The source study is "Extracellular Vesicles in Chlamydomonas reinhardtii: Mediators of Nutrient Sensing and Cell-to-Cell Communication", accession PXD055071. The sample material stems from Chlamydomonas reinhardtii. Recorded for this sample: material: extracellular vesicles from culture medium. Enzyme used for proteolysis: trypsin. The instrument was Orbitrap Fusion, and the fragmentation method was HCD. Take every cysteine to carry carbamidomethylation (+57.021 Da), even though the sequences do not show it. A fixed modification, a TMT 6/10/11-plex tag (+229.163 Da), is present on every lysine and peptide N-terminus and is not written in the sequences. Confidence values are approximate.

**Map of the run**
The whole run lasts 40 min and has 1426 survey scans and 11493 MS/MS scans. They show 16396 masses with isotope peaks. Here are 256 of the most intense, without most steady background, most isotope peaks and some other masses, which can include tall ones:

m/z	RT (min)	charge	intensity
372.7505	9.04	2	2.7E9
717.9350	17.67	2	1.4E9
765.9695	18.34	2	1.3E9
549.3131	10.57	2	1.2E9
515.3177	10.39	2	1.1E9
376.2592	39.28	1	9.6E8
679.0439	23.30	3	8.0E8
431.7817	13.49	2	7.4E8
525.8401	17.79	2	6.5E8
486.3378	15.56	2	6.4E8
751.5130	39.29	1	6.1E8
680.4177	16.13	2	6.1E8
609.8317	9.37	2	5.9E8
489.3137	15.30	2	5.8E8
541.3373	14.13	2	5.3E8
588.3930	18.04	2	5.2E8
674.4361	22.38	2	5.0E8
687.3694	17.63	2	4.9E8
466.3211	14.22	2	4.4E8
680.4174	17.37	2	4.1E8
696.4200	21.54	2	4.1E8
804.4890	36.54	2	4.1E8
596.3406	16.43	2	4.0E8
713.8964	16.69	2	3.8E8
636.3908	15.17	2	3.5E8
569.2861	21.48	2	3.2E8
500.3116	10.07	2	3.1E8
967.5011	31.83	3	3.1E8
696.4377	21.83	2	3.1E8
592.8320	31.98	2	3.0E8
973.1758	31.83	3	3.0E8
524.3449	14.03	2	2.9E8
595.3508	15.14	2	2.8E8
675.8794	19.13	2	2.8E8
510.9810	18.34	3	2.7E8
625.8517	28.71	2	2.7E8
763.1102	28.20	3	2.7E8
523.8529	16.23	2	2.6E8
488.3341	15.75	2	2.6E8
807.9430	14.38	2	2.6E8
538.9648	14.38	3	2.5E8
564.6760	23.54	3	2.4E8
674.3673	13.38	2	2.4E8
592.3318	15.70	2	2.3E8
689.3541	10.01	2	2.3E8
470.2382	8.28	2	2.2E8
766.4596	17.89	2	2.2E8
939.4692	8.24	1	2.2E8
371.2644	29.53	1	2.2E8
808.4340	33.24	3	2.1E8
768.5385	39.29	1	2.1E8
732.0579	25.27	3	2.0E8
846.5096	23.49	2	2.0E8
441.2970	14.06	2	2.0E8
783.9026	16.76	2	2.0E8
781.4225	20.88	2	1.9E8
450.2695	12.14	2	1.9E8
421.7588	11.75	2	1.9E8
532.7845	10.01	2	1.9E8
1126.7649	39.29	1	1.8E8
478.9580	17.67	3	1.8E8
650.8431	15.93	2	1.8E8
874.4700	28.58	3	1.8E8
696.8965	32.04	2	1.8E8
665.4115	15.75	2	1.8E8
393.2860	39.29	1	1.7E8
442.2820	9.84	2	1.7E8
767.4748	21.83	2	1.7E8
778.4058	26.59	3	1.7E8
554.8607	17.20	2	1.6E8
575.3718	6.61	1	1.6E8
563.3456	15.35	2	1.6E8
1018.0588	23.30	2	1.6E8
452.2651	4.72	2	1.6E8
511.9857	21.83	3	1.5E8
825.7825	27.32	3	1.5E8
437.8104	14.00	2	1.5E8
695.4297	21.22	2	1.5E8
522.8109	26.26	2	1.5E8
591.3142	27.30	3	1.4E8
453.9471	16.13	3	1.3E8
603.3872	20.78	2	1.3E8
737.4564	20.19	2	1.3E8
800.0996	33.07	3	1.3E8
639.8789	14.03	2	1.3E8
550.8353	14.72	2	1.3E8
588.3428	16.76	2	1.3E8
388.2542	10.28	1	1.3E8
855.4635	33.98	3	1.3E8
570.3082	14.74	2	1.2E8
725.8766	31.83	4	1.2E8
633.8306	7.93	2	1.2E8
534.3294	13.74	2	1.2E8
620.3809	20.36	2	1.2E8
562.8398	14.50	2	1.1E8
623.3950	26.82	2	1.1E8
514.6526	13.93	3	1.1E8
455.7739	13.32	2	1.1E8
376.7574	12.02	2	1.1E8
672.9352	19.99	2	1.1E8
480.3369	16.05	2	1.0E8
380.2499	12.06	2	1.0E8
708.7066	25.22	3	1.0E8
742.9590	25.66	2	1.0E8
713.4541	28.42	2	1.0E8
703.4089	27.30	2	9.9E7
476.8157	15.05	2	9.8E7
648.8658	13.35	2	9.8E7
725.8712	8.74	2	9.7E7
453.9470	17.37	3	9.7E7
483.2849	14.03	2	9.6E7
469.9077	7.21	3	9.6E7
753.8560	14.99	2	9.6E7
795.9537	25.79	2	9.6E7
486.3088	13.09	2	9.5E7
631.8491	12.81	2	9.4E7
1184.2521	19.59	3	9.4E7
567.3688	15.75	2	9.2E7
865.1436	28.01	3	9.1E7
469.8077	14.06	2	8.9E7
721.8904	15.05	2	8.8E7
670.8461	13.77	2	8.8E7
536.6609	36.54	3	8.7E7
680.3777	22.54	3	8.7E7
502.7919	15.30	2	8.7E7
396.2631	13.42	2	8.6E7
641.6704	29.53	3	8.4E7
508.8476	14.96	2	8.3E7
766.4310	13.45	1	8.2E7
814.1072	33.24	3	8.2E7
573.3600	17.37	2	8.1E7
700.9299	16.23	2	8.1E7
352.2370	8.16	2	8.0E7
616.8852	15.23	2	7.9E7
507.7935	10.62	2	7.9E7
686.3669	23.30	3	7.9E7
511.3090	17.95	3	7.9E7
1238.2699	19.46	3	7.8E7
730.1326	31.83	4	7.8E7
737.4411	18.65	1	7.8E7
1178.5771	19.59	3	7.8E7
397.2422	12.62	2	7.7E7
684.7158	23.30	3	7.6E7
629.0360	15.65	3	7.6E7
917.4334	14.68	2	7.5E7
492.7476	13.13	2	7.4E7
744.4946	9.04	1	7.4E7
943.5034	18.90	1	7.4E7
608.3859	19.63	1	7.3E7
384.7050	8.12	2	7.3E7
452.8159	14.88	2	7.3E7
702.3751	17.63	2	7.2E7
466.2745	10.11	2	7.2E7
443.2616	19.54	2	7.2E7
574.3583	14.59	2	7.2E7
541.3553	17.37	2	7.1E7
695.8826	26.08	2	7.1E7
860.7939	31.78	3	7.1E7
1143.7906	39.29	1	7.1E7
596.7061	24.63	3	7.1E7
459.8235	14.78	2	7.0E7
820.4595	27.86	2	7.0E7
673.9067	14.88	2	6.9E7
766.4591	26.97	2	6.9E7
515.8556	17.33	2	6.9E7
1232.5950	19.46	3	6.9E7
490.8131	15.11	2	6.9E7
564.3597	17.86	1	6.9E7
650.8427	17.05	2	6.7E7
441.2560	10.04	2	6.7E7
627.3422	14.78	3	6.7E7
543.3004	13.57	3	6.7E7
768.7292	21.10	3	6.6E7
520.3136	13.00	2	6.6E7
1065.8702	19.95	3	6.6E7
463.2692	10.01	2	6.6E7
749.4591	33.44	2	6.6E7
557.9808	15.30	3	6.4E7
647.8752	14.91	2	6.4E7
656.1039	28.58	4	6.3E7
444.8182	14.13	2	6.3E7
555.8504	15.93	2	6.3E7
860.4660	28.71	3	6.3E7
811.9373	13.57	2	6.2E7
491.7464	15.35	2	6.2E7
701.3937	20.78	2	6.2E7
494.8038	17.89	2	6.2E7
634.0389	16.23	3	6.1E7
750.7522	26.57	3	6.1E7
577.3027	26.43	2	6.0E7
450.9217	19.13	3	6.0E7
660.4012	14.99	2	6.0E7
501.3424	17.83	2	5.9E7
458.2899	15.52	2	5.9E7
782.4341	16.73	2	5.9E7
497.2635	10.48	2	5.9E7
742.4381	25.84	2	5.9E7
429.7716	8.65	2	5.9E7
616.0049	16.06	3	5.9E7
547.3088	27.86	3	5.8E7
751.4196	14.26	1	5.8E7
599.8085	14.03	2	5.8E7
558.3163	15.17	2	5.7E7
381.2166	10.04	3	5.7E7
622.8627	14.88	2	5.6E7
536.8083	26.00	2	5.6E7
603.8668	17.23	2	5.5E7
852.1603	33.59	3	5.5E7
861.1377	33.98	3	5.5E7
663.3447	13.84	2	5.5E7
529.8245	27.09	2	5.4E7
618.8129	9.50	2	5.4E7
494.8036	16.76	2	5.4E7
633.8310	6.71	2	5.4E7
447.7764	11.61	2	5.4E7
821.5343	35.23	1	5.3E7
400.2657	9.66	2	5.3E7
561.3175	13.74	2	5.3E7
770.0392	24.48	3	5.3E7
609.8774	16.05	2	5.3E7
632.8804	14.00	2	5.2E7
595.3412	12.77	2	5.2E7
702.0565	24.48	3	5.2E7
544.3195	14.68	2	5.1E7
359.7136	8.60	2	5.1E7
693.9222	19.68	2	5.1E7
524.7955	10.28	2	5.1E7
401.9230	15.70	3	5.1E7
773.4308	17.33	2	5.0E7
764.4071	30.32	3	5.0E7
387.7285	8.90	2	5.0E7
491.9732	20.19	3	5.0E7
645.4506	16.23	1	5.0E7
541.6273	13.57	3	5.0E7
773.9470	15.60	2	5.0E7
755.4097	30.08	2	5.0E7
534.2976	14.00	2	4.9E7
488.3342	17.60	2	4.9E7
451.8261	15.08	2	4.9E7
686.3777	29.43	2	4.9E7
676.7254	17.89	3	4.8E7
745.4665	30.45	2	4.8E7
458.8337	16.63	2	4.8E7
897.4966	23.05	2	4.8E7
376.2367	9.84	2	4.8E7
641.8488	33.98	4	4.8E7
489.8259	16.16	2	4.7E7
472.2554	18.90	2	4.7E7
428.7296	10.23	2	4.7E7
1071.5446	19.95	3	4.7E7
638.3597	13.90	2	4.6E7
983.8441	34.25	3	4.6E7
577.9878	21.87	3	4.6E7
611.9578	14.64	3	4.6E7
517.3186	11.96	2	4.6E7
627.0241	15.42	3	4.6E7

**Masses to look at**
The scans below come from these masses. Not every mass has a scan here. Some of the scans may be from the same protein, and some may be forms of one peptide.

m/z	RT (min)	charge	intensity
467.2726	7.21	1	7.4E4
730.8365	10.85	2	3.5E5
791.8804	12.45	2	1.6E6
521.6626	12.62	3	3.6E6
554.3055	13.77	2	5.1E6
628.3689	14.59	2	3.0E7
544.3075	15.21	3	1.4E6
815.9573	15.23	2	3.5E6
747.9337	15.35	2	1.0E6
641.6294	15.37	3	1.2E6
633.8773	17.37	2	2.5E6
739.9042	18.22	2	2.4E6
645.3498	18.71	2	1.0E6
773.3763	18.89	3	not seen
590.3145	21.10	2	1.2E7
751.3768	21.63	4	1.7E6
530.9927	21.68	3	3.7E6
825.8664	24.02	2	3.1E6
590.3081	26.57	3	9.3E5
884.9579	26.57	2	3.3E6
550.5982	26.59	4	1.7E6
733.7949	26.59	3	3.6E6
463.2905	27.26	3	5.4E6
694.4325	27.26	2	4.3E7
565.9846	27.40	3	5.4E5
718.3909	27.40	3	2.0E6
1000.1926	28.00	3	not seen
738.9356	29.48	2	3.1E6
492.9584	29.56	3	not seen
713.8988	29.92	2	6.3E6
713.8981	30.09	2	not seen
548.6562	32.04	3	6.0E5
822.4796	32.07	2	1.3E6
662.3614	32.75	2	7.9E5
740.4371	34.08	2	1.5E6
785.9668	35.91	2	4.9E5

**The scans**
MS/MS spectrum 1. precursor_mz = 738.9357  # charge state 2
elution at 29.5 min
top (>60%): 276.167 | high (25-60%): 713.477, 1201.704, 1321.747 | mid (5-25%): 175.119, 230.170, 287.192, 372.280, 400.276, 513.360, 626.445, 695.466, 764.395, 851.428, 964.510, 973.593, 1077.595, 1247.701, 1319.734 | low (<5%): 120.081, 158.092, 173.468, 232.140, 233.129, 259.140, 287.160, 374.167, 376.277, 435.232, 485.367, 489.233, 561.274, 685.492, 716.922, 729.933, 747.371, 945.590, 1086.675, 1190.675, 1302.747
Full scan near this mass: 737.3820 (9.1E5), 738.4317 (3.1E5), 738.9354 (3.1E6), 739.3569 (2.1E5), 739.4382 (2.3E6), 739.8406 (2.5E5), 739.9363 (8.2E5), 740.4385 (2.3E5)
Proposed sequence: GIILSPYLDTR
How sure: 99%
Close rivals: none close
Source protein: Uncharacterized protein (CHLRE_08g362650v5, A0A2K3DGM1)
Peak identities: y(1) = 175.12; y(2) = 276.17; y(6) = 764.40; y(7) = 851.43; y(8) = 964.51; y(9) = 1077.60; y(10) = 1190.68; b(1) = 287.19; b(2) = 400.28; b(3) = 513.36; b(4) = 626.45; b(5) = 713.48; b(7) = 973.59; b(8) = 1086.68; b(9) = 1201.70; b(10) = 1302.75; y(1)-NH3 = 158.09; y(2)-NH3 = 259.14; y(3)-NH3 = 374.17; y(6)-NH3 = 747.37; b(5)-H2O = 695.47; a(2) = 372.28; a(3) = 485.37; prec-H2O²⁺ = 729.93; internal PYLD = 489.23; intact tag = 230.17

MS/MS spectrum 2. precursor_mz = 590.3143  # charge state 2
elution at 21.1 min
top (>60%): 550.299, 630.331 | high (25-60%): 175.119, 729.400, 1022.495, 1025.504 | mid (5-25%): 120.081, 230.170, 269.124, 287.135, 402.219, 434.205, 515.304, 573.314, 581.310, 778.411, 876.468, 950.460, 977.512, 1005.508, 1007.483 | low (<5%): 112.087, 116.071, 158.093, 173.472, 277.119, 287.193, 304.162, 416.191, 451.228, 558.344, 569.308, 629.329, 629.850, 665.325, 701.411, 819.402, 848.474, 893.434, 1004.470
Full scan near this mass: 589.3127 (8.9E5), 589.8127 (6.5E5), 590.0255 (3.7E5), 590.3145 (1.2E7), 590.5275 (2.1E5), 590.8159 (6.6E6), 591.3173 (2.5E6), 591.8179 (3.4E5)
Proposed sequence: GDLDVFER
How sure: 99%
Close rivals: none close
Source protein: Uncharacterized protein (CHLRE_02g079300v5, A8IAJ1)
Peak identities: y(1) = 175.12; y(2) = 304.16; y(3) = 451.23; y(4) = 550.30; y(5) = 665.33; y(6) = 778.41; y(7) = 893.43; b(1) = 287.19; b(2) = 402.22; b(3) = 515.30; b(4) = 630.33; b(5) = 729.40; b(6) = 876.47; b(7) = 1005.51; y(1)-NH3 = 158.09; y(2)-NH3 = 287.14; y(3)-NH3 = 434.21; a(6) = 848.47; a(7) = 977.51; prec-H2O²⁺ = 581.31; internal FE = 277.12; imm. R-NH3 = 112.09; imm. F = 120.08; intact tag = 230.17

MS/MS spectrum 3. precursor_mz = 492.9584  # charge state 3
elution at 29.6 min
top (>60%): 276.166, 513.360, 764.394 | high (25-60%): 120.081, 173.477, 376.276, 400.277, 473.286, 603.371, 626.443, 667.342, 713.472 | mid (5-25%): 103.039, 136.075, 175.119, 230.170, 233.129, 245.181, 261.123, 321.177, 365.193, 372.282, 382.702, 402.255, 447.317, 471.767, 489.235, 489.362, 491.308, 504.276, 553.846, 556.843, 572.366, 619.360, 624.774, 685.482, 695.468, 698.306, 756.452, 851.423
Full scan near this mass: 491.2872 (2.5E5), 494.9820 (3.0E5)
The same neutral mass as scan 1, in a different charge state and at about the same time. The peaks in common include that scan's b(2), b(3), b(4), b(5), y(1), y(2), y(6) and y(7).
Proposed sequence: GIILSPYLDTR
How sure: 99%
Close rivals: none close
Source protein: Uncharacterized protein (CHLRE_08g362650v5, A0A2K3DGM1)
Peak identities: y(1) = 175.12; y(2) = 276.17; y(4) = 504.28; y(5) = 667.34; y(6) = 764.39; y(6)²⁺ = 382.70; y(7) = 851.42; b(2) = 400.28; b(3) = 513.36; b(4) = 626.44; b(5) = 713.47; b(5)-H2O = 695.47; a(2) = 372.28; a(5) = 685.48; internal PY-CO = 233.13; internal PY = 261.12; internal PYLD = 489.24; imm. Y = 136.08; intact tag = 230.17

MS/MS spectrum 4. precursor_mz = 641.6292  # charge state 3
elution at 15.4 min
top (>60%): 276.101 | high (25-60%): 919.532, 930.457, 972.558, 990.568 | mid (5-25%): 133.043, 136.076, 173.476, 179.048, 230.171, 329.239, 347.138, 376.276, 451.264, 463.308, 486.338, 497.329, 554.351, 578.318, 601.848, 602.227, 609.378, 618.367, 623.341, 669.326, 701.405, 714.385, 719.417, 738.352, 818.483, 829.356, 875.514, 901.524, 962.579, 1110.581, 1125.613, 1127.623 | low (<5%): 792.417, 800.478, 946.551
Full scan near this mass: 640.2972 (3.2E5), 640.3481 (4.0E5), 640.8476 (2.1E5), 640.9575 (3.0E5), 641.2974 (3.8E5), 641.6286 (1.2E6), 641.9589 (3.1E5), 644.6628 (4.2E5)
Proposed sequence: no confident match

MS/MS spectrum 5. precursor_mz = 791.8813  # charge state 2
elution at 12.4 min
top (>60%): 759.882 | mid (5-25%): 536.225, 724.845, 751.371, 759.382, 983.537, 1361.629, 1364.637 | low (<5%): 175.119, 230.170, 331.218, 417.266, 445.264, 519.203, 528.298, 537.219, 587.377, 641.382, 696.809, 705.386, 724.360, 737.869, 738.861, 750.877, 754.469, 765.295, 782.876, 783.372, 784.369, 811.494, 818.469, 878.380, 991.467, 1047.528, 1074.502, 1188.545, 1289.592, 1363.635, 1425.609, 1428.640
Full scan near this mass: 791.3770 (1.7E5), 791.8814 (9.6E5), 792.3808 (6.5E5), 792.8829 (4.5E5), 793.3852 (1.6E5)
Proposed sequence: TNM[Oxidation]LLGGDNCSR
How sure: 99%
Close rivals: none close
Source protein: ADP-ribosylglycohydrolase (CHLRE_11g477950v5, A0A2K3D8I0)
Peak identities: y(1) = 175.12; y(4) = 536.23; y(7) = 765.30; y(8) = 878.38; y(9) = 991.47; b(1) = 331.22; b(2) = 445.26; b(4) = 705.39; b(5) = 818.47; b(8) = 1047.53; y(4)-NH3 = 519.20; y(10)-CH4SO = 1074.50; y(11)-CH4SO = 1188.55; b(3)-CH4SO = 528.30; b(4)-CH4SO = 641.38; b(5)-CH4SO = 754.47; b(6)-CH4SO = 811.49; b(8)-CH4SO = 983.54; a(2) = 417.27; prec-CH4SO²⁺ = 759.88; prec-H2O²⁺ = 782.88; prec-NH3²⁺ = 783.37; intact tag = 230.17

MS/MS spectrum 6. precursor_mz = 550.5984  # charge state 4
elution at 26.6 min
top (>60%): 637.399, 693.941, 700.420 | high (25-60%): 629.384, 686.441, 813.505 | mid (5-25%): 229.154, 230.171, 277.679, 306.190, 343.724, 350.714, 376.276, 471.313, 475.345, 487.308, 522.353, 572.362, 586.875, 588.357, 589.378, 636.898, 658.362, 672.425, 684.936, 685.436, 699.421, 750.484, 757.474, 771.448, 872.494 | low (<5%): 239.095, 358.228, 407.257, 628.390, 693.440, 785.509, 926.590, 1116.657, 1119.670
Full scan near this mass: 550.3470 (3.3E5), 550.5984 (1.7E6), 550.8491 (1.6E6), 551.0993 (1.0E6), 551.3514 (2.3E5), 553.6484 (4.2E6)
Proposed sequence: AGLTGAILTEKPNVK
How sure: 99%
Close rivals: none close
Source protein: Uncharacterized protein (CHLRE_02g079300v5, A8IAJ1)
Peak identities: y(1) = 376.28; y(2) = 475.35; y(4) = 686.44; y(4)²⁺ = 343.72; y(5)²⁺ = 522.35; y(6)²⁺ = 586.88; y(7)²⁺ = 637.40; y(8)²⁺ = 693.94; y(9)²⁺ = 750.48; b(2) = 358.23; b(3) = 471.31; b(4) = 572.36; b(5) = 629.38; b(6) = 700.42; b(7) = 813.51; b(8) = 926.59; b(11)²⁺ = 757.47; y(7)-H2O²⁺ = 628.39; y(8)-H2O²⁺ = 684.94; a(6) = 672.43; a(7) = 785.51; internal EK = 487.31; internal TEK = 588.36; intact tag = 230.17; y(8)-H2O²⁺ 13C = 685.44

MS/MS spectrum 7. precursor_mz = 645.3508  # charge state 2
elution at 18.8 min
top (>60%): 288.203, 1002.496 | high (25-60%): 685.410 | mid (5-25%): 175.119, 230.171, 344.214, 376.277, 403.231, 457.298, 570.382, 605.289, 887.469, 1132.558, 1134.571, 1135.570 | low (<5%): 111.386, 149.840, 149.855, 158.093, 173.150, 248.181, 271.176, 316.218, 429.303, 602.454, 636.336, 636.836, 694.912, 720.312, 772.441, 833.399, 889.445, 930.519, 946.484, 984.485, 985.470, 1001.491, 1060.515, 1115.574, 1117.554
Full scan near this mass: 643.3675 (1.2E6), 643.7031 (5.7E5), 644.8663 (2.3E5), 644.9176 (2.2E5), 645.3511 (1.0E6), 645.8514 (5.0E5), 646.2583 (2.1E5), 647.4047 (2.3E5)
Proposed sequence: NLLDSDDIR
How sure: 99%
Close rivals: none close
Source protein: 3-phosphoshikimate 1-carboxyvinyltransferase (CHLRE_03g181300v5, A8JH48)
Peak identities: y(1) = 175.12; y(2) = 288.20; y(3) = 403.23; y(5) = 605.29; y(6) = 720.31; y(7) = 833.40; y(8) = 946.48; b(1) = 344.21; b(2) = 457.30; b(3) = 570.38; b(4) = 685.41; b(5) = 772.44; b(6) = 887.47; b(7) = 1002.50; b(8) = 1115.57; y(1)-NH3 = 158.09; y(2)-NH3 = 271.18; b(7)-H2O = 984.49; b(7)-NH3 = 985.47; a(1) = 316.22; a(2) = 429.30; prec-NH3²⁺ = 636.84; intact tag = 230.17

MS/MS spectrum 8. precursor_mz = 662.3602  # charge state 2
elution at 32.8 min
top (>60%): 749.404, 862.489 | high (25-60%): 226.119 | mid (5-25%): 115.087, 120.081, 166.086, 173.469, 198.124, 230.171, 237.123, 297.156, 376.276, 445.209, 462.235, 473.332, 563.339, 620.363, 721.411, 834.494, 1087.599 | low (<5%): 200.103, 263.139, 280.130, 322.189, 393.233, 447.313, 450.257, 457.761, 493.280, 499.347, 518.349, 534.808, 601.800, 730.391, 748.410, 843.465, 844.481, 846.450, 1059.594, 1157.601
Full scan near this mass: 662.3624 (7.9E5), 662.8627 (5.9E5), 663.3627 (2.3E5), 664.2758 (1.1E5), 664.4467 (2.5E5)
Proposed sequence: YGLGELPQAF
How sure: 99%
Close rivals: none close
Source protein: Guanosine nucleotide diphosphate dissociation inhibitor (CHLRE_09g388467v5, A8J146)
Peak identities: y(1) = 166.09; y(2) = 237.12; y(4) = 462.24; b(1) = 393.23; b(2) = 450.26; b(3) = 563.34; b(4) = 620.36; b(5) = 749.40; b(6) = 862.49; b(8) = 1087.60; y(4)-NH3 = 445.21; b(6)-H2O = 844.48; a(5) = 721.41; a(6) = 834.49; internal PQ-CO = 198.12; internal QA = 200.10; internal PQ = 226.12; internal PQA = 297.16; imm. F = 120.08; intact tag = 230.17

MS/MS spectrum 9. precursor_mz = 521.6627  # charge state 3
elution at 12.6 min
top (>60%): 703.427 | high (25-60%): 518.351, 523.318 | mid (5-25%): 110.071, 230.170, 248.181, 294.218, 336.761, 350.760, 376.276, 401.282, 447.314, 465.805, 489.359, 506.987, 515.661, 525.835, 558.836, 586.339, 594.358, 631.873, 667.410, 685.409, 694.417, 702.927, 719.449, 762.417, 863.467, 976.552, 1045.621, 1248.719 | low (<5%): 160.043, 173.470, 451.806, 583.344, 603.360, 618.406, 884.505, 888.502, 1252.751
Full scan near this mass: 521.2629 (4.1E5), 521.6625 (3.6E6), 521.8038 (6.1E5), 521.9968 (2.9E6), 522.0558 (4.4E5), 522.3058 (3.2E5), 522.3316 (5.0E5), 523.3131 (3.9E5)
Proposed sequence: KLTEDAAK
How sure: 99%
Close rivals: none close
Source protein: Uncharacterized protein (CHLRE_06g250100v5, A8HYV3)
Peak identities: y(1) = 376.28; y(2) = 447.31; y(3) = 518.35; y(5) = 762.42; y(6) = 863.47; y(7) = 976.55; b(1)²⁺ = 294.22; b(2)²⁺ = 350.76; b(3)²⁺ = 401.28; b(4)²⁺ = 465.81; b(5) = 1045.62; b(5)²⁺ = 523.32; b(6)²⁺ = 558.84; b(7)²⁺ = 594.36; prec-H2O³⁺ = 515.66; intact tag = 230.17

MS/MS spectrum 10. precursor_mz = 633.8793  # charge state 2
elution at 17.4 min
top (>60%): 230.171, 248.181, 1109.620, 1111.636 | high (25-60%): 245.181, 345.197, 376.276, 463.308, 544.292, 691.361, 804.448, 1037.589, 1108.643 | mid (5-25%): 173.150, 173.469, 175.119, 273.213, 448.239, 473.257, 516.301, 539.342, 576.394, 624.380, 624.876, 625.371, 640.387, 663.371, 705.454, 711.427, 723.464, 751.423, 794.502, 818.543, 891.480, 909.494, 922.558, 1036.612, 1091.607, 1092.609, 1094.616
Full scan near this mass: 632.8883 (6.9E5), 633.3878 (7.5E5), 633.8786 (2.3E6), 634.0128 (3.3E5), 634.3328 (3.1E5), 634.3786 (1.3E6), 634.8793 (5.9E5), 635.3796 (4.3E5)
Proposed sequence: DQAFISK
How sure: 99%
Close rivals: none close
Source protein: Guanosine nucleotide diphosphate dissociation inhibitor (CHLRE_09g388467v5, A8J146)
Peak identities: y(1) = 376.28; y(2) = 463.31; y(3) = 576.39; y(4) = 723.46; y(5) = 794.50; y(6) = 922.56; b(1) = 345.20; b(2) = 473.26; b(3) = 544.29; b(4) = 691.36; b(5) = 804.45; b(6) = 891.48; y(4)-H2O = 705.45; a(3) = 516.30; a(4) = 663.37; prec-H2O²⁺ = 624.88; prec-NH3²⁺ = 625.37; intact tag = 230.17

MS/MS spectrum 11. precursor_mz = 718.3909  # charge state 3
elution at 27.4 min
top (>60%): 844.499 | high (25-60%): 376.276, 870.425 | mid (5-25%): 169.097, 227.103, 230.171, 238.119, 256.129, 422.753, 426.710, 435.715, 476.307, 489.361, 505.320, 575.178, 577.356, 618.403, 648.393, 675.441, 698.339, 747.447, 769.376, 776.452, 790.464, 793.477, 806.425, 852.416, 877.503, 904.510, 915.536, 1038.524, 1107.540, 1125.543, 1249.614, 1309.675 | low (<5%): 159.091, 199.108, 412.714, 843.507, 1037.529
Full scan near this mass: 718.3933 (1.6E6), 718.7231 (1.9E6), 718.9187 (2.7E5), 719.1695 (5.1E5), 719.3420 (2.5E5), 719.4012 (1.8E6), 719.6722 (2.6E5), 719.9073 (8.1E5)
Proposed sequence: FSSM[Oxidation]ATPASLAPEIEK
How sure: 99%
Close rivals: none close
Source protein: Glutathione peroxidase-like peroxiredoxin GPX5 (GPX5, O22448)
Peak identities: y(1) = 376.28; y(2) = 505.32; y(3) = 618.40; y(4) = 747.45; y(5) = 844.50; y(5)²⁺ = 422.75; y(6) = 915.54; b(4) = 698.34; b(5) = 769.38; b(6) = 870.43; b(8) = 1038.52; b(9) = 1125.54; b(11) = 1309.68; b(6)-CH4SO = 806.43; b(6)-H2O = 852.42; b(9)-H2O = 1107.54; internal PA = 169.10; internal TP = 199.11; internal PE = 227.10; internal PAS-H2O = 238.12; internal PAS = 256.13; intact tag = 230.17

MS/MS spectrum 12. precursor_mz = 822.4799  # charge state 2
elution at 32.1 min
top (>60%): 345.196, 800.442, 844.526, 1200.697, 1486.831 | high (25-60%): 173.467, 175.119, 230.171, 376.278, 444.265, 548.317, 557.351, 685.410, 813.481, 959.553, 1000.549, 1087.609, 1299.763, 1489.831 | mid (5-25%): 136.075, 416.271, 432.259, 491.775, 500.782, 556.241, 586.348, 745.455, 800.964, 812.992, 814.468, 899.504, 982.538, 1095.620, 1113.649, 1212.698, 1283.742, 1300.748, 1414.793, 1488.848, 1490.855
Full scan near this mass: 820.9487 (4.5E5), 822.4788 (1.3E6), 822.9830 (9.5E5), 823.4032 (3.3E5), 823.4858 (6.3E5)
Proposed sequence: DVLQDVTLVAVSR
How sure: 99%
Close rivals: none close
Source protein: DOMON domain-containing protein (CHLRE_03g201300v5, A0A2K3DZF2)
Peak identities: y(1) = 175.12; y(4) = 432.26; y(7) = 745.46; y(8) = 844.53; y(9) = 959.55; y(10) = 1087.61; y(11) = 1200.70; y(12) = 1299.76; b(1) = 345.20; b(2) = 444.27; b(3) = 557.35; b(4) = 685.41; b(5) = 800.44; b(6) = 899.50; b(7) = 1000.55; b(8) = 1113.65; b(9) = 1212.70; b(10) = 1283.74; b(7)-H2O = 982.54; b(8)-H2O = 1095.62; a(2) = 416.27; prec-H2O²⁺ = 813.48; intact tag = 230.17

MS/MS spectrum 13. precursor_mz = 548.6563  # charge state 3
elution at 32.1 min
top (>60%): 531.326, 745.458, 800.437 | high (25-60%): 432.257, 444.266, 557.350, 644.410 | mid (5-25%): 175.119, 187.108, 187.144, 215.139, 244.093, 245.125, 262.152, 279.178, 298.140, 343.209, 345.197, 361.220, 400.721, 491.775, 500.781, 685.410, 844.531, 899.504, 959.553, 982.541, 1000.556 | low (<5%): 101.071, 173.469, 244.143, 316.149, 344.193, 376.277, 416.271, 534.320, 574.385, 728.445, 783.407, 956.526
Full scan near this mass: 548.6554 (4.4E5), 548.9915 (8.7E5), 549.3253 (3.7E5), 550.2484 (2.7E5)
Same neutral mass as scan 12, in a different charge state and at about the same time. Recurring here: scan 12's b(5), b(6), b(7), y(1), y(4), y(7), y(8) and y(9).
Proposed sequence: DVLQDVTLVAVSR
How sure: 99%
Close rivals: none close
Source protein: DOMON domain-containing protein (CHLRE_03g201300v5, A0A2K3DZF2)
Peak identities: y(1) = 175.12; y(2) = 262.15; y(3) = 361.22; y(4) = 432.26; y(5) = 531.33; y(6) = 644.41; y(7) = 745.46; y(8) = 844.53; y(9) = 959.55; b(1) = 345.20; b(2) = 444.27; b(3) = 557.35; b(4) = 685.41; b(5) = 800.44; b(6) = 899.50; b(7) = 1000.56; y(2)-H2O = 244.14; y(2)-NH3 = 245.13; y(3)-H2O = 343.21; y(3)-NH3 = 344.19; b(5)-NH3 = 783.41; b(7)-H2O = 982.54; a(2) = 416.27; internal VS = 187.11; internal TL-CO = 187.14; internal TL = 215.14; internal QD = 244.09; internal DVT-H2O = 298.14; internal DVT = 316.15; imm. Q = 101.07

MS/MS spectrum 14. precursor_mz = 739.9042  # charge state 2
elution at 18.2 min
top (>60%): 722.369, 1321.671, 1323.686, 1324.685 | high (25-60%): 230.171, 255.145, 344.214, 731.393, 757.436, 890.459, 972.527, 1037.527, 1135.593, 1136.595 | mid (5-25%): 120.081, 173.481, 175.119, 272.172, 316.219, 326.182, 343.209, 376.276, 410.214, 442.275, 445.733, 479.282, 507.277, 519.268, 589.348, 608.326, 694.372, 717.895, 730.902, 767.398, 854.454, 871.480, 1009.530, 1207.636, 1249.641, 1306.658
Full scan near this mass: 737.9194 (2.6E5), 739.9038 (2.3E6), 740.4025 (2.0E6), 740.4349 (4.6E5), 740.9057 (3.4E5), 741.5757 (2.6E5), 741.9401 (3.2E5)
Proposed sequence: NYTNPAFVAPR
How sure: 99%
Close rivals: none close
Source protein: ABC transporter domain-containing protein (CHLRE_16g648700v5, A0A2K3CSN6)
Peak identities: y(1) = 175.12; y(2) = 272.17; y(3) = 343.21; y(4) = 442.28; y(5) = 589.35; y(7) = 757.44; y(8) = 871.48; y(9) = 972.53; y(10) = 1135.59; b(1) = 344.21; b(2) = 507.28; b(3) = 608.33; b(4) = 722.37; b(6) = 890.46; b(7) = 1037.53; b(8) = 1136.60; b(9) = 1207.64; y(2)-NH3 = 255.15; y(3)-NH3 = 326.18; y(8)-NH3 = 854.45; a(1) = 316.22; a(2) = 479.28; a(4) = 694.37; a(7) = 1009.53; prec-H2O²⁺ = 730.90; prec-NH3²⁺ = 731.39; imm. F = 120.08; intact tag = 230.17

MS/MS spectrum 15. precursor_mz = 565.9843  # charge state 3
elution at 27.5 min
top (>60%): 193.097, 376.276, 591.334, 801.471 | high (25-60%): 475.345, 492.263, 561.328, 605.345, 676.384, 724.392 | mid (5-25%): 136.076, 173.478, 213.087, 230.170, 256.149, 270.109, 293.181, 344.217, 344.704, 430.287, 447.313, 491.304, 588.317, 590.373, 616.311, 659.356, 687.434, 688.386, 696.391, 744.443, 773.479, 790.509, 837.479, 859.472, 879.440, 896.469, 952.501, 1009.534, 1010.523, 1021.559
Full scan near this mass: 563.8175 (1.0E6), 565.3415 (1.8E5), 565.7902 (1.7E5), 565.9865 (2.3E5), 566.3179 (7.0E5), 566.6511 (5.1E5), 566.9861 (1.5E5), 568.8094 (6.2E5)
Proposed sequence: SLMYLDGPDVK
How sure: 99%
Close rivals: none close
Source protein: ADP-ribosylglycohydrolase (CHLRE_11g477950v5, A0A2K3D8I0)
Peak identities: y(1) = 376.28; y(2) = 475.35; y(3) = 590.37; y(4) = 687.43; y(4)²⁺ = 344.22; y(5) = 744.44; y(6) = 859.47; b(2) = 430.29; b(3) = 561.33; b(4) = 724.39; b(5) = 837.48; b(6) = 952.50; b(7) = 1009.53; internal DGP = 270.11; imm. Y = 136.08; intact tag = 230.17

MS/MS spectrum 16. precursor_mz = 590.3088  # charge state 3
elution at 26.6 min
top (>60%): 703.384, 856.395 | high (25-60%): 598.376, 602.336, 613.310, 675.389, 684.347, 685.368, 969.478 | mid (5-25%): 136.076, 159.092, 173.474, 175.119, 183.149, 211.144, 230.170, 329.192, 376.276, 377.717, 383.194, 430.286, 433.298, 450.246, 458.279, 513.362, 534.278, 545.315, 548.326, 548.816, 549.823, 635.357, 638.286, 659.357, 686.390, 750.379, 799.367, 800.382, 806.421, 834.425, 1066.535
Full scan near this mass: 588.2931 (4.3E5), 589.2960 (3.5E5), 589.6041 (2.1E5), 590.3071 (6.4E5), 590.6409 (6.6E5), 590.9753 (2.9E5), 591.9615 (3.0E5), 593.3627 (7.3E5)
Proposed sequence: DISGTPLGDAYGFAR
How sure: 99%
Close rivals: none close
Source protein: Serine/threonine-protein phosphatase (CHLRE_01g050850v5, A0A2K3E839)
Peak identities: y(1) = 175.12; y(4) = 450.25; y(5) = 613.31; y(6) = 684.35; y(7) = 799.37; y(8) = 856.40; y(9) = 969.48; y(10) = 1066.54; b(2) = 458.28; b(3) = 545.32; b(4) = 602.34; b(5) = 703.38; b(5)-H2O = 685.37; a(2) = 430.29; a(5) = 675.39; internal PL-CO = 183.15; internal PL = 211.14; internal PLGD = 383.19; imm. Y = 136.08; intact tag = 230.17

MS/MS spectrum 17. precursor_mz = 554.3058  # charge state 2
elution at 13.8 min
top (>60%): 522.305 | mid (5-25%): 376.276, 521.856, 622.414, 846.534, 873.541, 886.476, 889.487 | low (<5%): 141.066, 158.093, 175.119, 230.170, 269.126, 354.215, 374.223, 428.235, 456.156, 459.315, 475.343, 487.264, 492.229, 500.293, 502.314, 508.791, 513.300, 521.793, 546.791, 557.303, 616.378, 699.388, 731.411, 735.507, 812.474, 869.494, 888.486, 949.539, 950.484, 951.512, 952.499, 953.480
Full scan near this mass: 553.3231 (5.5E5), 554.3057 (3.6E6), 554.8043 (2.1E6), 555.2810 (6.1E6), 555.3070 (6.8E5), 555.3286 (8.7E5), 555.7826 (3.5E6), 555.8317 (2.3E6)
Proposed sequence: M[Oxidation]DLTGLGR
How sure: 90%
Close rivals: none close
Source protein: Uncharacterized protein (CHLRE_09g405050v5, A0A2K3DCJ3)
Peak identities: y(1) = 175.12; y(6) = 616.38; y(7) = 731.41; b(2) = 492.23; y(1)-NH3 = 158.09; b(2)-CH4SO = 428.24; b(5)-CH4SO = 699.39; b(6)-CH4SO = 812.47; b(7)-CH4SO = 869.49; prec-CH4SO²⁺ = 522.31; intact tag = 230.17

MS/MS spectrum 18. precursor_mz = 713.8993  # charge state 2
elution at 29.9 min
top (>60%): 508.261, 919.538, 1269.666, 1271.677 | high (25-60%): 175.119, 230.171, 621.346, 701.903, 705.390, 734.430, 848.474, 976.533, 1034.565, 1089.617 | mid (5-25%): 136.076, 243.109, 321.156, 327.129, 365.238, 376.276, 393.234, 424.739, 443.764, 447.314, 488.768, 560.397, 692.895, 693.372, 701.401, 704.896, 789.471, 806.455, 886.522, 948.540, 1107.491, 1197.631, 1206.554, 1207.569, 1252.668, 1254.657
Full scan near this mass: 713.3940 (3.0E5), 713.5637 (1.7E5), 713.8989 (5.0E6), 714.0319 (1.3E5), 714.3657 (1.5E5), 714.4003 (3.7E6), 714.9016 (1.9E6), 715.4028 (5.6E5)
Proposed sequence: YDLLNQLYR
How sure: 99%
Close rivals: none close
Source protein: Uncharacterized protein (CHLRE_08g362650v5, A0A2K3DGM1)
Peak identities: y(1) = 175.12; y(5) = 693.37; y(6) = 806.46; y(7) = 919.54; y(8) = 1034.57; b(1) = 393.23; b(2) = 508.26; b(3) = 621.35; b(4) = 734.43; b(5) = 848.47; b(6) = 976.53; b(7) = 1089.62; y(2)-NH3 = 321.16; a(1) = 365.24; a(6) = 948.54; prec-H2O²⁺ = 704.90; prec-NH3²⁺ = 705.39; internal NQ = 243.11; imm. Y = 136.08; intact tag = 230.17

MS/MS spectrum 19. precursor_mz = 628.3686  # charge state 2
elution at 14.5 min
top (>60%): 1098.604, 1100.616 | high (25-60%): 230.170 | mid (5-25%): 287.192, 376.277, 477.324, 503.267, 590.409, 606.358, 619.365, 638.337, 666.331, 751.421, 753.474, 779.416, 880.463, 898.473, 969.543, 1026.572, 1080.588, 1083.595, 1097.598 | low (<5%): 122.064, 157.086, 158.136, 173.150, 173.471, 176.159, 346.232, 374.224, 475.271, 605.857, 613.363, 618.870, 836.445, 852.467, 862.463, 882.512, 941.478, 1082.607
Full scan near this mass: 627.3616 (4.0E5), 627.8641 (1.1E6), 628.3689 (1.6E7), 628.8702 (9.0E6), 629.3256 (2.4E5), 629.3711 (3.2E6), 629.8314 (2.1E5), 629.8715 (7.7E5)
Proposed sequence: GSEYLTK
How sure: 99%
Close rivals: none close
Source protein: protein disulfide-isomerase (CHLRE_01g033550v5, A8HQT1)
Peak identities: y(1) = 376.28; y(2) = 477.32; y(3) = 590.41; y(4) = 753.47; y(5) = 882.51; y(6) = 969.54; b(1) = 287.19; b(2) = 374.22; b(3) = 503.27; b(4) = 666.33; b(5) = 779.42; b(6) = 880.46; a(2) = 346.23; a(3) = 475.27; a(4) = 638.34; a(5) = 751.42; a(6) = 852.47; prec-H2O²⁺ = 619.37; intact tag = 230.17

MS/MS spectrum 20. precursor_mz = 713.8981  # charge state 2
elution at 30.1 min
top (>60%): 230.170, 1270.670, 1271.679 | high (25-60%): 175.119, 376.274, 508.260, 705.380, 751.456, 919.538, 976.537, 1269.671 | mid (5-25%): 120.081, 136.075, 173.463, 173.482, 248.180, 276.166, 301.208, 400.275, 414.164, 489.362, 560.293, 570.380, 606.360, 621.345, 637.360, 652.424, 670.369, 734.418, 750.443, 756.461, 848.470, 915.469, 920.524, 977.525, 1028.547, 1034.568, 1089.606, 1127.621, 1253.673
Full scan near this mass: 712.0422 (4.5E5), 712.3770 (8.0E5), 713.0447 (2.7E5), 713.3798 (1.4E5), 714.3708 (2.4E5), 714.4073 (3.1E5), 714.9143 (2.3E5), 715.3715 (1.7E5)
Same precursor as scan 18 and at about the same time. The peaks in common include scan 18's b(3), b(4), b(5), b(6), b(7), y(1), y(7) and y(8).
Proposed sequence: YDLLNQLYR
How sure: 99%
Close rivals: none close
Source protein: Uncharacterized protein (CHLRE_08g362650v5, A0A2K3DGM1)
Peak identities: y(1) = 175.12; y(7) = 919.54; y(8) = 1034.57; b(2) = 508.26; b(3) = 621.35; b(4) = 734.42; b(5) = 848.47; b(6) = 976.54; b(7) = 1089.61; prec-NH3²⁺ = 705.38; imm. Y = 136.08; intact tag = 230.17

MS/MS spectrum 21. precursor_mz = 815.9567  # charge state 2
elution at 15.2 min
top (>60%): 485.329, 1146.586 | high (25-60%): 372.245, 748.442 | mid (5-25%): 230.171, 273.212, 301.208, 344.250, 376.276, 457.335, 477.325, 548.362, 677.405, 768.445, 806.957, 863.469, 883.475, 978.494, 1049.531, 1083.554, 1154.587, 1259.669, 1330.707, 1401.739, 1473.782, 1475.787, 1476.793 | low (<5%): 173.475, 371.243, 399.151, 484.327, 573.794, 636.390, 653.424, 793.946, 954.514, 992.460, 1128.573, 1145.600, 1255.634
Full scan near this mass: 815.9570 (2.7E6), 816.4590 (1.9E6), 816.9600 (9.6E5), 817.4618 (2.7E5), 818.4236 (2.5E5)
Proposed sequence: AALPADDAEATK
How sure: 99%
Close rivals: none close
Source protein: Uncharacterized protein (CHLRE_06g250100v5, A8HYV3)
Peak identities: y(1) = 376.28; y(2) = 477.33; y(3) = 548.36; y(4) = 677.41; y(5) = 748.44; y(6) = 863.47; y(7) = 978.49; y(8) = 1049.53; y(9) = 1146.59; y(9)²⁺ = 573.79; y(10) = 1259.67; y(11) = 1330.71; b(1) = 301.21; b(2) = 372.25; b(3) = 485.33; b(5) = 653.42; b(6) = 768.45; b(7) = 883.48; b(8) = 954.51; b(9) = 1083.55; b(10) = 1154.59; b(11) = 1255.63; y(9)-H2O = 1128.57; a(1) = 273.21; a(2) = 344.25; a(3) = 457.34; prec-H2O²⁺ = 806.96; internal PADD = 399.15; intact tag = 230.17

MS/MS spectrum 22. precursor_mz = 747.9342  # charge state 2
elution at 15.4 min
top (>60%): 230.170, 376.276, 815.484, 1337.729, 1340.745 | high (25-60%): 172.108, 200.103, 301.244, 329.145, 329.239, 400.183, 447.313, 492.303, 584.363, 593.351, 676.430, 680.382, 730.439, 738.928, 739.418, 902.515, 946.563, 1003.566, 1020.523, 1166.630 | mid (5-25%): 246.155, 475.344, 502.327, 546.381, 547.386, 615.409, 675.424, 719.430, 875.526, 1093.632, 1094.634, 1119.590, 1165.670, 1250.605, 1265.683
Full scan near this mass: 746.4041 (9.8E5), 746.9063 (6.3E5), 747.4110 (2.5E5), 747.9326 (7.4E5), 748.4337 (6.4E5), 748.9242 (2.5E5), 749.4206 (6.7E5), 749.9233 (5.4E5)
Proposed sequence: VYTSPNEVK
How sure: 99%
Close rivals: none close
Source protein: tRNA (guanine(26)-N(2))-dimethyltransferase (CHLRE_10g422000v5, A0A2K3D992)
Peak identities: y(1) = 376.28; y(2) = 475.34; y(5) = 815.48; y(6) = 902.52; y(7) = 1003.57; y(8) = 1166.63; b(1) = 329.24; b(2) = 492.30; b(3) = 593.35; b(4) = 680.38; b(7) = 1020.52; b(8) = 1119.59; a(1) = 301.24; prec-H2O²⁺ = 738.93; prec-NH3²⁺ = 739.42; internal TSPN = 400.18; intact tag = 230.17

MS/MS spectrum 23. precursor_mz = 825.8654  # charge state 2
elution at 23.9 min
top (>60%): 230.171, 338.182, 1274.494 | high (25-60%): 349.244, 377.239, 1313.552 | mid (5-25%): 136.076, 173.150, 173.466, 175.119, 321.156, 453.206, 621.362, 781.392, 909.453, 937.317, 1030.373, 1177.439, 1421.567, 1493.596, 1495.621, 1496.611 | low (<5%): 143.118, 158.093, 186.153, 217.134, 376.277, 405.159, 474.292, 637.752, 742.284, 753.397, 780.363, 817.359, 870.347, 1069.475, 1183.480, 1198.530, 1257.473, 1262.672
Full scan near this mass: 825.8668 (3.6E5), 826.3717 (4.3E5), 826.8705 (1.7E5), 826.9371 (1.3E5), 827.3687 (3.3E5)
Proposed sequence: FPFCQCEDYR
How sure: 99%
Close rivals: none close
Source protein: Pherophorin domain-containing protein (CHLRE_09g409901v5, A0A2K3DFJ2)
Peak identities: y(1) = 175.12; y(2) = 338.18; y(3) = 453.21; y(5) = 742.28; y(6) = 870.35; y(7) = 1030.37; y(8) = 1177.44; y(9) = 1274.49; y(9)²⁺ = 637.75; b(1) = 377.24; b(2) = 474.29; b(3) = 621.36; b(4) = 781.39; b(5) = 909.45; b(6) = 1069.48; b(7) = 1198.53; b(8) = 1313.55; y(1)-NH3 = 158.09; y(2)-NH3 = 321.16; y(9)-NH3 = 1257.47; a(1) = 349.24; a(4) = 753.40; prec-NH3²⁺ = 817.36; internal PFC = 405.16; imm. Y = 136.08; intact tag = 230.17

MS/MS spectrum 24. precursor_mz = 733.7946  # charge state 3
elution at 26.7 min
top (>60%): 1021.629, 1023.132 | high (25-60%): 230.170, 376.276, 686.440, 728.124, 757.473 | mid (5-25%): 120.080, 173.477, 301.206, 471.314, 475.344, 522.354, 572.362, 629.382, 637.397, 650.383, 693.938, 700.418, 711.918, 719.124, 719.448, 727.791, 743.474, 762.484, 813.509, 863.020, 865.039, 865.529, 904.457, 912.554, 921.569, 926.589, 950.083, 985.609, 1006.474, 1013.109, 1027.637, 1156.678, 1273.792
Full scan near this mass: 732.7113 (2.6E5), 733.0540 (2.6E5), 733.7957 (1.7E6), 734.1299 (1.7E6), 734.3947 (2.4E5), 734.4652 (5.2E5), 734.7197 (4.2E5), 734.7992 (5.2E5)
Same neutral mass as scan 6, in a different charge state and at about the same time. Shared peaks include scan 6's b(8), b(11)²⁺, y(1), y(2), y(4), y(5)²⁺, y(7)²⁺ and y(8)²⁺.
Proposed sequence: AGLTGAILTEKPNVK
How sure: 99%
Close rivals: none close
Source protein: Uncharacterized protein (CHLRE_02g079300v5, A8IAJ1)
Peak identities: y(1) = 376.28; y(2) = 475.34; y(4) = 686.44; y(5)²⁺ = 522.35; y(7) = 1273.79; y(7)²⁺ = 637.40; y(8)²⁺ = 693.94; y(12)²⁺ = 865.04; y(13)²⁺ = 921.57; y(14)²⁺ = 950.08; b(1) = 301.21; b(3) = 471.31; b(4) = 572.36; b(5) = 629.38; b(6) = 700.42; b(7) = 813.51; b(8) = 926.59; b(9) = 1027.64; b(10) = 1156.68; b(11)²⁺ = 757.47; b(13)²⁺ = 863.02; b(14)²⁺ = 912.55; prec-H2O³⁺ = 727.79; prec-NH3³⁺ = 728.12; intact tag = 230.17

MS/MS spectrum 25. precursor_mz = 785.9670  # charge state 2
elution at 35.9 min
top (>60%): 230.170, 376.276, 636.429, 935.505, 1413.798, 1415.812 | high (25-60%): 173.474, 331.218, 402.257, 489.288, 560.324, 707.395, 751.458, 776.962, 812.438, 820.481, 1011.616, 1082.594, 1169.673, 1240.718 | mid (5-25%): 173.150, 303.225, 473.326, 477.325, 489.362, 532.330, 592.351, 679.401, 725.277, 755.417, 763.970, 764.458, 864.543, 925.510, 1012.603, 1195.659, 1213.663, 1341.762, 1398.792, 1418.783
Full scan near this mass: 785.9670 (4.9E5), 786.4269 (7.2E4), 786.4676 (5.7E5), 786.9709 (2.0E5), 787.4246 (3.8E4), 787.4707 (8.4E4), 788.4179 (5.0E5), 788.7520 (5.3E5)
Proposed sequence: TASAFLDFLK
How sure: 99%
Close rivals: none close
Source protein: protein disulfide-isomerase (CHLRE_01g033550v5, A8HQT1)
Peak identities: y(1) = 376.28; y(2) = 489.36; y(3) = 636.43; y(4) = 751.46; y(5) = 864.54; y(6) = 1011.62; y(8) = 1169.67; y(9) = 1240.72; b(1) = 331.22; b(2) = 402.26; b(3) = 489.29; b(4) = 560.32; b(5) = 707.40; b(6) = 820.48; b(7) = 935.51; b(9) = 1195.66; a(1) = 303.23; a(4) = 532.33; a(5) = 679.40; prec-H2O²⁺ = 776.96; intact tag = 230.17

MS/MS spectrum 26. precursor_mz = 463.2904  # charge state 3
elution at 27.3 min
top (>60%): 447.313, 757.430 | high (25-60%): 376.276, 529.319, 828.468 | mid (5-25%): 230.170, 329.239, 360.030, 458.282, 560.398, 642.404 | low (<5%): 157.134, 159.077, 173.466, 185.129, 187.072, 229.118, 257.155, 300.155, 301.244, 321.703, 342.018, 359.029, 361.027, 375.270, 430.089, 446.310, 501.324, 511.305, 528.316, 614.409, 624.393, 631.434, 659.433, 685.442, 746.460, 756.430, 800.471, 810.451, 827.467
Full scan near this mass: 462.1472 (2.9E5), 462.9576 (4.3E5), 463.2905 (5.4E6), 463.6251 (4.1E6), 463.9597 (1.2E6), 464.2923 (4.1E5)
Proposed sequence: VEALDALAK
How sure: 99%
Close rivals: none close
Source protein: protein disulfide-isomerase (CHLRE_01g033550v5, A8HQT1)
Peak identities: y(1) = 376.28; y(2) = 447.31; y(3) = 560.40; y(4) = 631.43; y(5) = 746.46; b(1) = 329.24; b(2) = 458.28; b(3) = 529.32; b(4) = 642.40; b(5) = 757.43; b(6) = 828.47; y(4)-NH3 = 614.41; b(3)-H2O = 511.31; b(4)-H2O = 624.39; b(6)-H2O = 810.45; a(1) = 301.24; a(3) = 501.32; a(6) = 800.47; internal AL-CO = 157.13; internal DA-CO = 159.08; internal AL = 185.13; internal DA = 187.07; internal LD = 229.12; internal ALD = 300.16; intact tag = 230.17

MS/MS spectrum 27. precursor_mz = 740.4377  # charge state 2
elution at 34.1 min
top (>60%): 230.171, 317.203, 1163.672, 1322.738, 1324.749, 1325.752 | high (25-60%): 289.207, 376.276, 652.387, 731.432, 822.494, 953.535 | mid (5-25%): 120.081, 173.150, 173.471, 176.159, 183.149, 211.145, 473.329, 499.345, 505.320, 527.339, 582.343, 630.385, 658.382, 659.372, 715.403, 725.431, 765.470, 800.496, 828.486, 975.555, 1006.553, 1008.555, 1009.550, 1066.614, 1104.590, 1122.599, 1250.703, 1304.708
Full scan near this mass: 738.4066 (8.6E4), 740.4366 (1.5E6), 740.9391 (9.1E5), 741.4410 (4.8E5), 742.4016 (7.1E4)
Proposed sequence: SPLMGLFEK
How sure: 99%
Close rivals: none close
Source protein: Guanosine nucleotide diphosphate dissociation inhibitor (CHLRE_09g388467v5, A8J146)
Peak identities: y(1) = 376.28; y(2) = 505.32; y(3) = 652.39; y(4) = 765.47; y(5) = 822.49; y(6) = 953.54; y(7) = 1066.61; y(8) = 1163.67; y(8)²⁺ = 582.34; b(1) = 317.20; b(3) = 527.34; b(4) = 658.38; b(5) = 715.40; b(6) = 828.49; b(7) = 975.56; b(8) = 1104.59; a(1) = 289.21; a(3) = 499.35; a(4) = 630.39; a(6) = 800.50; prec-H2O²⁺ = 731.43; internal PL-CO = 183.15; internal PL = 211.15; imm. F = 120.08; intact tag = 230.17

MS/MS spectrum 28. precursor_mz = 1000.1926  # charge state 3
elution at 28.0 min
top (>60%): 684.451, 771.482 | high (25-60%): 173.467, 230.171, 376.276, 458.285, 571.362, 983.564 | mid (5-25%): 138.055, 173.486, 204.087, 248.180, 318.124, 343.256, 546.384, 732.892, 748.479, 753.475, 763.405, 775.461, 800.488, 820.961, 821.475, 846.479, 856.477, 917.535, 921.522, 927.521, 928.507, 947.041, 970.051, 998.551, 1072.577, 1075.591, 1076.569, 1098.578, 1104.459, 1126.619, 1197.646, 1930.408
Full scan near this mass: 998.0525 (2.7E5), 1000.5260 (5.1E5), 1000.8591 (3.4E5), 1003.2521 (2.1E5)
Proposed sequence: AGEVQAAAAGAAEQAQAQASAAAAEAQK
How sure: 90%
Close rivals: none close
Source protein: ADP-ribosylglycohydrolase (CHLRE_11g477950v5, A0A2K3D8I0)
Peak identities: y(1) = 376.28; y(5) = 775.46; y(6) = 846.48; y(7) = 917.54; y(9) = 1075.59; b(7) = 856.48; b(8) = 927.52; b(9) = 998.55; b(11) = 1126.62; b(12) = 1197.65; y(22)-H2O²⁺ = 1098.58; intact tag = 230.17

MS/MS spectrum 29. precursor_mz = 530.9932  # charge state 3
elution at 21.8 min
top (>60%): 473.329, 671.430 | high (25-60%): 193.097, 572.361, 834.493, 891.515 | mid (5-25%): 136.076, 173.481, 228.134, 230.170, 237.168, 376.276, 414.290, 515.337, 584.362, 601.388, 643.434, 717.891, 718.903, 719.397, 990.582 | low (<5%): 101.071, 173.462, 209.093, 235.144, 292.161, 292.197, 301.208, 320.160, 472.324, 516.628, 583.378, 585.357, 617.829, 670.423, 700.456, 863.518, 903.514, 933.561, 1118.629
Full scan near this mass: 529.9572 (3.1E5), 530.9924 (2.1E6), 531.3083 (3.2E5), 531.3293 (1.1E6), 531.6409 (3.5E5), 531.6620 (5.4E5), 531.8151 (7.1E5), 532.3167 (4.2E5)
Proposed sequence: LVYNTAVQPK
How sure: 70%
Close rivals: none close
Source protein: PUB domain-containing protein (CHLRE_02g116650v5, A8I2L8), if the peptide is right
Peak identities: y(1) = 376.28; y(2) = 473.33; y(2)²⁺ = 237.17; y(3) = 601.39; y(4) = 700.46; b(6) = 891.52; b(7) = 990.58; y(3)-H2O = 583.38; y(3)-NH3 = 584.36; a(6) = 863.52; internal VQ = 228.13; imm. Q = 101.07; imm. Y = 136.08; intact tag = 230.17

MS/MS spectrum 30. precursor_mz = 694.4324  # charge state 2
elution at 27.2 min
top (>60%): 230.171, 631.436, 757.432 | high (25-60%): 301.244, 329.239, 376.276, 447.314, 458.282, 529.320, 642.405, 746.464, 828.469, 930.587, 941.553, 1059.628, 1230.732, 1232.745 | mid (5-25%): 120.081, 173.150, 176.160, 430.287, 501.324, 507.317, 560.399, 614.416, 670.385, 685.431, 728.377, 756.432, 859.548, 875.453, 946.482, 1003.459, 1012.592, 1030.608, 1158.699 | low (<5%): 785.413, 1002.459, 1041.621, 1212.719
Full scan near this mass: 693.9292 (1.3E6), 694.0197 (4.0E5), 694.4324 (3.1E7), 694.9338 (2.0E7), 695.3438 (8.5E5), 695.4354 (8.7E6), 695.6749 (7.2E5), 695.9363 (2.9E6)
The same neutral mass as scan 26, at another charge and at about the same time. Recurring here: that scan's b(4), b(5), b(6), y(1), y(2), y(3), y(4) and y(5).
Proposed sequence: VEALDALAK
How sure: 99%
Close rivals: none close
Source protein: protein disulfide-isomerase (CHLRE_01g033550v5, A8HQT1)
Peak identities: y(1) = 376.28; y(2) = 447.31; y(3) = 560.40; y(4) = 631.44; y(5) = 746.46; y(6) = 859.55; y(7) = 930.59; y(8) = 1059.63; b(1) = 329.24; b(2) = 458.28; b(3) = 529.32; b(4) = 642.41; b(5) = 757.43; b(6) = 828.47; b(7) = 941.55; b(8) = 1012.59; y(4)-NH3 = 614.42; y(8)-H2O = 1041.62; a(1) = 301.24; a(2) = 430.29; a(3) = 501.32; prec-H2O²⁺ = 685.43; intact tag = 230.17

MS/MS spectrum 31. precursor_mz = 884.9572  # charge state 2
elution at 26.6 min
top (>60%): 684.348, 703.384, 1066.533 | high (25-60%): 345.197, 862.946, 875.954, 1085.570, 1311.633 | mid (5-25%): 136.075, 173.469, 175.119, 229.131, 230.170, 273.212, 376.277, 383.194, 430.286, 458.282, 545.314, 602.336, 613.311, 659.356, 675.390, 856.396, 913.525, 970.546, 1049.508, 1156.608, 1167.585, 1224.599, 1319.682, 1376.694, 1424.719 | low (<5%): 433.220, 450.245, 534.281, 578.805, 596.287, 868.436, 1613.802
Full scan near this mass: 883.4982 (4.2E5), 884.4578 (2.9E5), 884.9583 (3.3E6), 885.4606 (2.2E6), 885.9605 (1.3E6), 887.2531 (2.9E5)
The same neutral mass as scan 16, in a different charge state and at about the same time. Recurring here: scan 16's b(4), b(5), y(1), y(4), y(5), y(6), y(8) and y(10).
Proposed sequence: DISGTPLGDAYGFAR
How sure: 99%
Close rivals: none close
Source protein: Serine/threonine-protein phosphatase (CHLRE_01g050850v5, A0A2K3E839)
Peak identities: y(1) = 175.12; y(4) = 450.25; y(5) = 613.31; y(6) = 684.35; y(8) = 856.40; y(10) = 1066.53; y(11) = 1167.59; y(12) = 1224.60; y(13) = 1311.63; y(14) = 1424.72; b(1) = 345.20; b(2) = 458.28; b(3) = 545.31; b(4) = 602.34; b(5) = 703.38; b(7) = 913.53; b(8) = 970.55; b(9) = 1085.57; b(10) = 1156.61; b(11) = 1319.68; b(12) = 1376.69; y(2)-NH3 = 229.13; y(4)-NH3 = 433.22; y(5)-NH3 = 596.29; y(10)-NH3 = 1049.51; a(2) = 430.29; a(5) = 675.39; prec-H2O²⁺ = 875.95; internal PLGD = 383.19; imm. Y = 136.08; intact tag = 230.17

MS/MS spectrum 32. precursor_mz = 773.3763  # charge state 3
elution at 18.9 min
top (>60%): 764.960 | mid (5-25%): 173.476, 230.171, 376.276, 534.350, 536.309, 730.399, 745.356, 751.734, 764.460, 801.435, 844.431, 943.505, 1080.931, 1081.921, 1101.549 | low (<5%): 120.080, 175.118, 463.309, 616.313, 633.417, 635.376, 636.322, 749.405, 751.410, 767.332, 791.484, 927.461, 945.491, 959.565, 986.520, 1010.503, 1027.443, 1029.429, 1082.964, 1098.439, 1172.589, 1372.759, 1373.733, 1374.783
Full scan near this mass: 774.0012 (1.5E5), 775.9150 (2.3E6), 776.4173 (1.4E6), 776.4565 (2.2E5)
Proposed sequence: AAEDEVTNSADNAASFHLAR
How sure: 99%
Close rivals: none close
Source protein: Uncharacterized protein (CHLRE_08g362650v5, A0A2K3DGM1)
Peak identities: y(1) = 175.12; y(6) = 730.40; y(7) = 801.44; y(9) = 986.52; y(10) = 1101.55; y(11) = 1172.59; b(4) = 616.31; b(5) = 745.36; b(6) = 844.43; b(7) = 945.49; b(7)-H2O = 927.46; imm. F = 120.08; intact tag = 230.17

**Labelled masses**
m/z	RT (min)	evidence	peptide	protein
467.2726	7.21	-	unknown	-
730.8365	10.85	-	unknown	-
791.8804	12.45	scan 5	TNM[Oxidation]LLGGDNCSR	ADP-ribosylglycohydrolase (A0A2K3D8I0)
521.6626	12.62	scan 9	KLTEDAAK	Uncharacterized protein (A8HYV3)
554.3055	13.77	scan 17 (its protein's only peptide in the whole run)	M[Oxidation]DLTGLGR	Uncharacterized protein (A0A2K3DCJ3) (rests on one peptide)
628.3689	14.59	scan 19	GSEYLTK	protein disulfide-isomerase (A8HQT1)
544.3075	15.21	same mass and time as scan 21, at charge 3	AALPADDAEATK	Uncharacterized protein (A8HYV3)
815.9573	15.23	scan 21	AALPADDAEATK	Uncharacterized protein (A8HYV3)
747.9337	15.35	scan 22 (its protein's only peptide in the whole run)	VYTSPNEVK	tRNA (guanine(26)-N(2))-dimethyltransferase (A0A2K3D992) (rests on one peptide)
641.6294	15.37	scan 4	unknown	-
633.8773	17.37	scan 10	DQAFISK	Guanosine nucleotide diphosphate dissociation inhibitor (A8J146)
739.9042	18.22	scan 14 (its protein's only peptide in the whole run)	NYTNPAFVAPR	ABC transporter domain-containing protein (A0A2K3CSN6) (rests on one peptide)
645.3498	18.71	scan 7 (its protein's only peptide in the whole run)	NLLDSDDIR	3-phosphoshikimate 1-carboxyvinyltransferase (A8JH48) (rests on one peptide)
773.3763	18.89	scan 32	AAEDEVTNSADNAASFHLAR	Uncharacterized protein (A0A2K3DGM1)
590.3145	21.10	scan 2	GDLDVFER	Uncharacterized protein (A8IAJ1)
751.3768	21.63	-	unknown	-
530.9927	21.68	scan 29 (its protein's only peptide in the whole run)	LVYNTAVQPK (uncertain)	PUB domain-containing protein (A8I2L8), if the peptide is right (rests on one peptide)
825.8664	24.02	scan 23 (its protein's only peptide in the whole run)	FPFCQCEDYR	Pherophorin domain-containing protein (A0A2K3DFJ2) (rests on one peptide)
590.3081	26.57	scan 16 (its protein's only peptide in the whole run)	DISGTPLGDAYGFAR	Serine/threonine-protein phosphatase (A0A2K3E839) (rests on one peptide)
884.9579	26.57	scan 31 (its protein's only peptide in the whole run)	DISGTPLGDAYGFAR	Serine/threonine-protein phosphatase (A0A2K3E839) (rests on one peptide)
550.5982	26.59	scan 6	AGLTGAILTEKPNVK	Uncharacterized protein (A8IAJ1)
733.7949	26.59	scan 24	AGLTGAILTEKPNVK	Uncharacterized protein (A8IAJ1)
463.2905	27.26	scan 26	VEALDALAK	protein disulfide-isomerase (A8HQT1)
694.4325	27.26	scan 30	VEALDALAK	protein disulfide-isomerase (A8HQT1)
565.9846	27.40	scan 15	SLMYLDGPDVK	ADP-ribosylglycohydrolase (A0A2K3D8I0)
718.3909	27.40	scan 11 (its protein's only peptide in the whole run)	FSSM[Oxidation]ATPASLAPEIEK	GPX5 (rests on one peptide)
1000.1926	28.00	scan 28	AGEVQAAAAGAAEQAQAQASAAAAEAQK	ADP-ribosylglycohydrolase (A0A2K3D8I0)
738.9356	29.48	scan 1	GIILSPYLDTR	Uncharacterized protein (A0A2K3DGM1)
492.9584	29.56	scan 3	GIILSPYLDTR	Uncharacterized protein (A0A2K3DGM1)
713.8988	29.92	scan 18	YDLLNQLYR	Uncharacterized protein (A0A2K3DGM1)
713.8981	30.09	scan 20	YDLLNQLYR	Uncharacterized protein (A0A2K3DGM1)
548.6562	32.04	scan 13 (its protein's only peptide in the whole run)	DVLQDVTLVAVSR	DOMON domain-containing protein (A0A2K3DZF2) (rests on one peptide)
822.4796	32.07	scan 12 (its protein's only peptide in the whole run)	DVLQDVTLVAVSR	DOMON domain-containing protein (A0A2K3DZF2) (rests on one peptide)
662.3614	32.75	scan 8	YGLGELPQAF	Guanosine nucleotide diphosphate dissociation inhibitor (A8J146)
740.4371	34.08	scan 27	SPLMGLFEK	Guanosine nucleotide diphosphate dissociation inhibitor (A8J146)
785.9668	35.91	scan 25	TASAFLDFLK	protein disulfide-isomerase (A8HQT1)

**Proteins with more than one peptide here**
- Scans 1, 3, 18, 20 and 32: 3 peptides of Uncharacterized protein (CHLRE_08g362650v5, A0A2K3DGM1). These scans cover residues 817-825, 946-965 and 1354-1364 of its 1409 residues.
- Scans 2, 6 and 24: 2 peptides of Uncharacterized protein (CHLRE_02g079300v5, A8IAJ1). These scans cover residues 113-127 and 419-426 of its 436 residues.
- Scans 5, 15 and 28: 3 peptides of ADP-ribosylglycohydrolase (CHLRE_11g477950v5, A0A2K3D8I0). These scans cover residues 239-249, 282-293 and 616-643 of its 1011 residues.
- Scans 8, 10 and 27: 3 peptides of Guanosine nucleotide diphosphate dissociation inhibitor (CHLRE_09g388467v5, A8J146). These scans cover residues 128-136, 230-239 and 397-403 of its 442 residues.
- Scans 9 and 21: 2 peptides of Uncharacterized protein (CHLRE_06g250100v5, A8HYV3). These scans cover residues 160-167 and 608-619 of its 679 residues.
- Scans 19, 25, 26 and 30: 3 peptides of protein disulfide-isomerase (CHLRE_01g033550v5, A8HQT1). These scans cover residues 135-144, 156-164 and 210-216 of its 254 residues.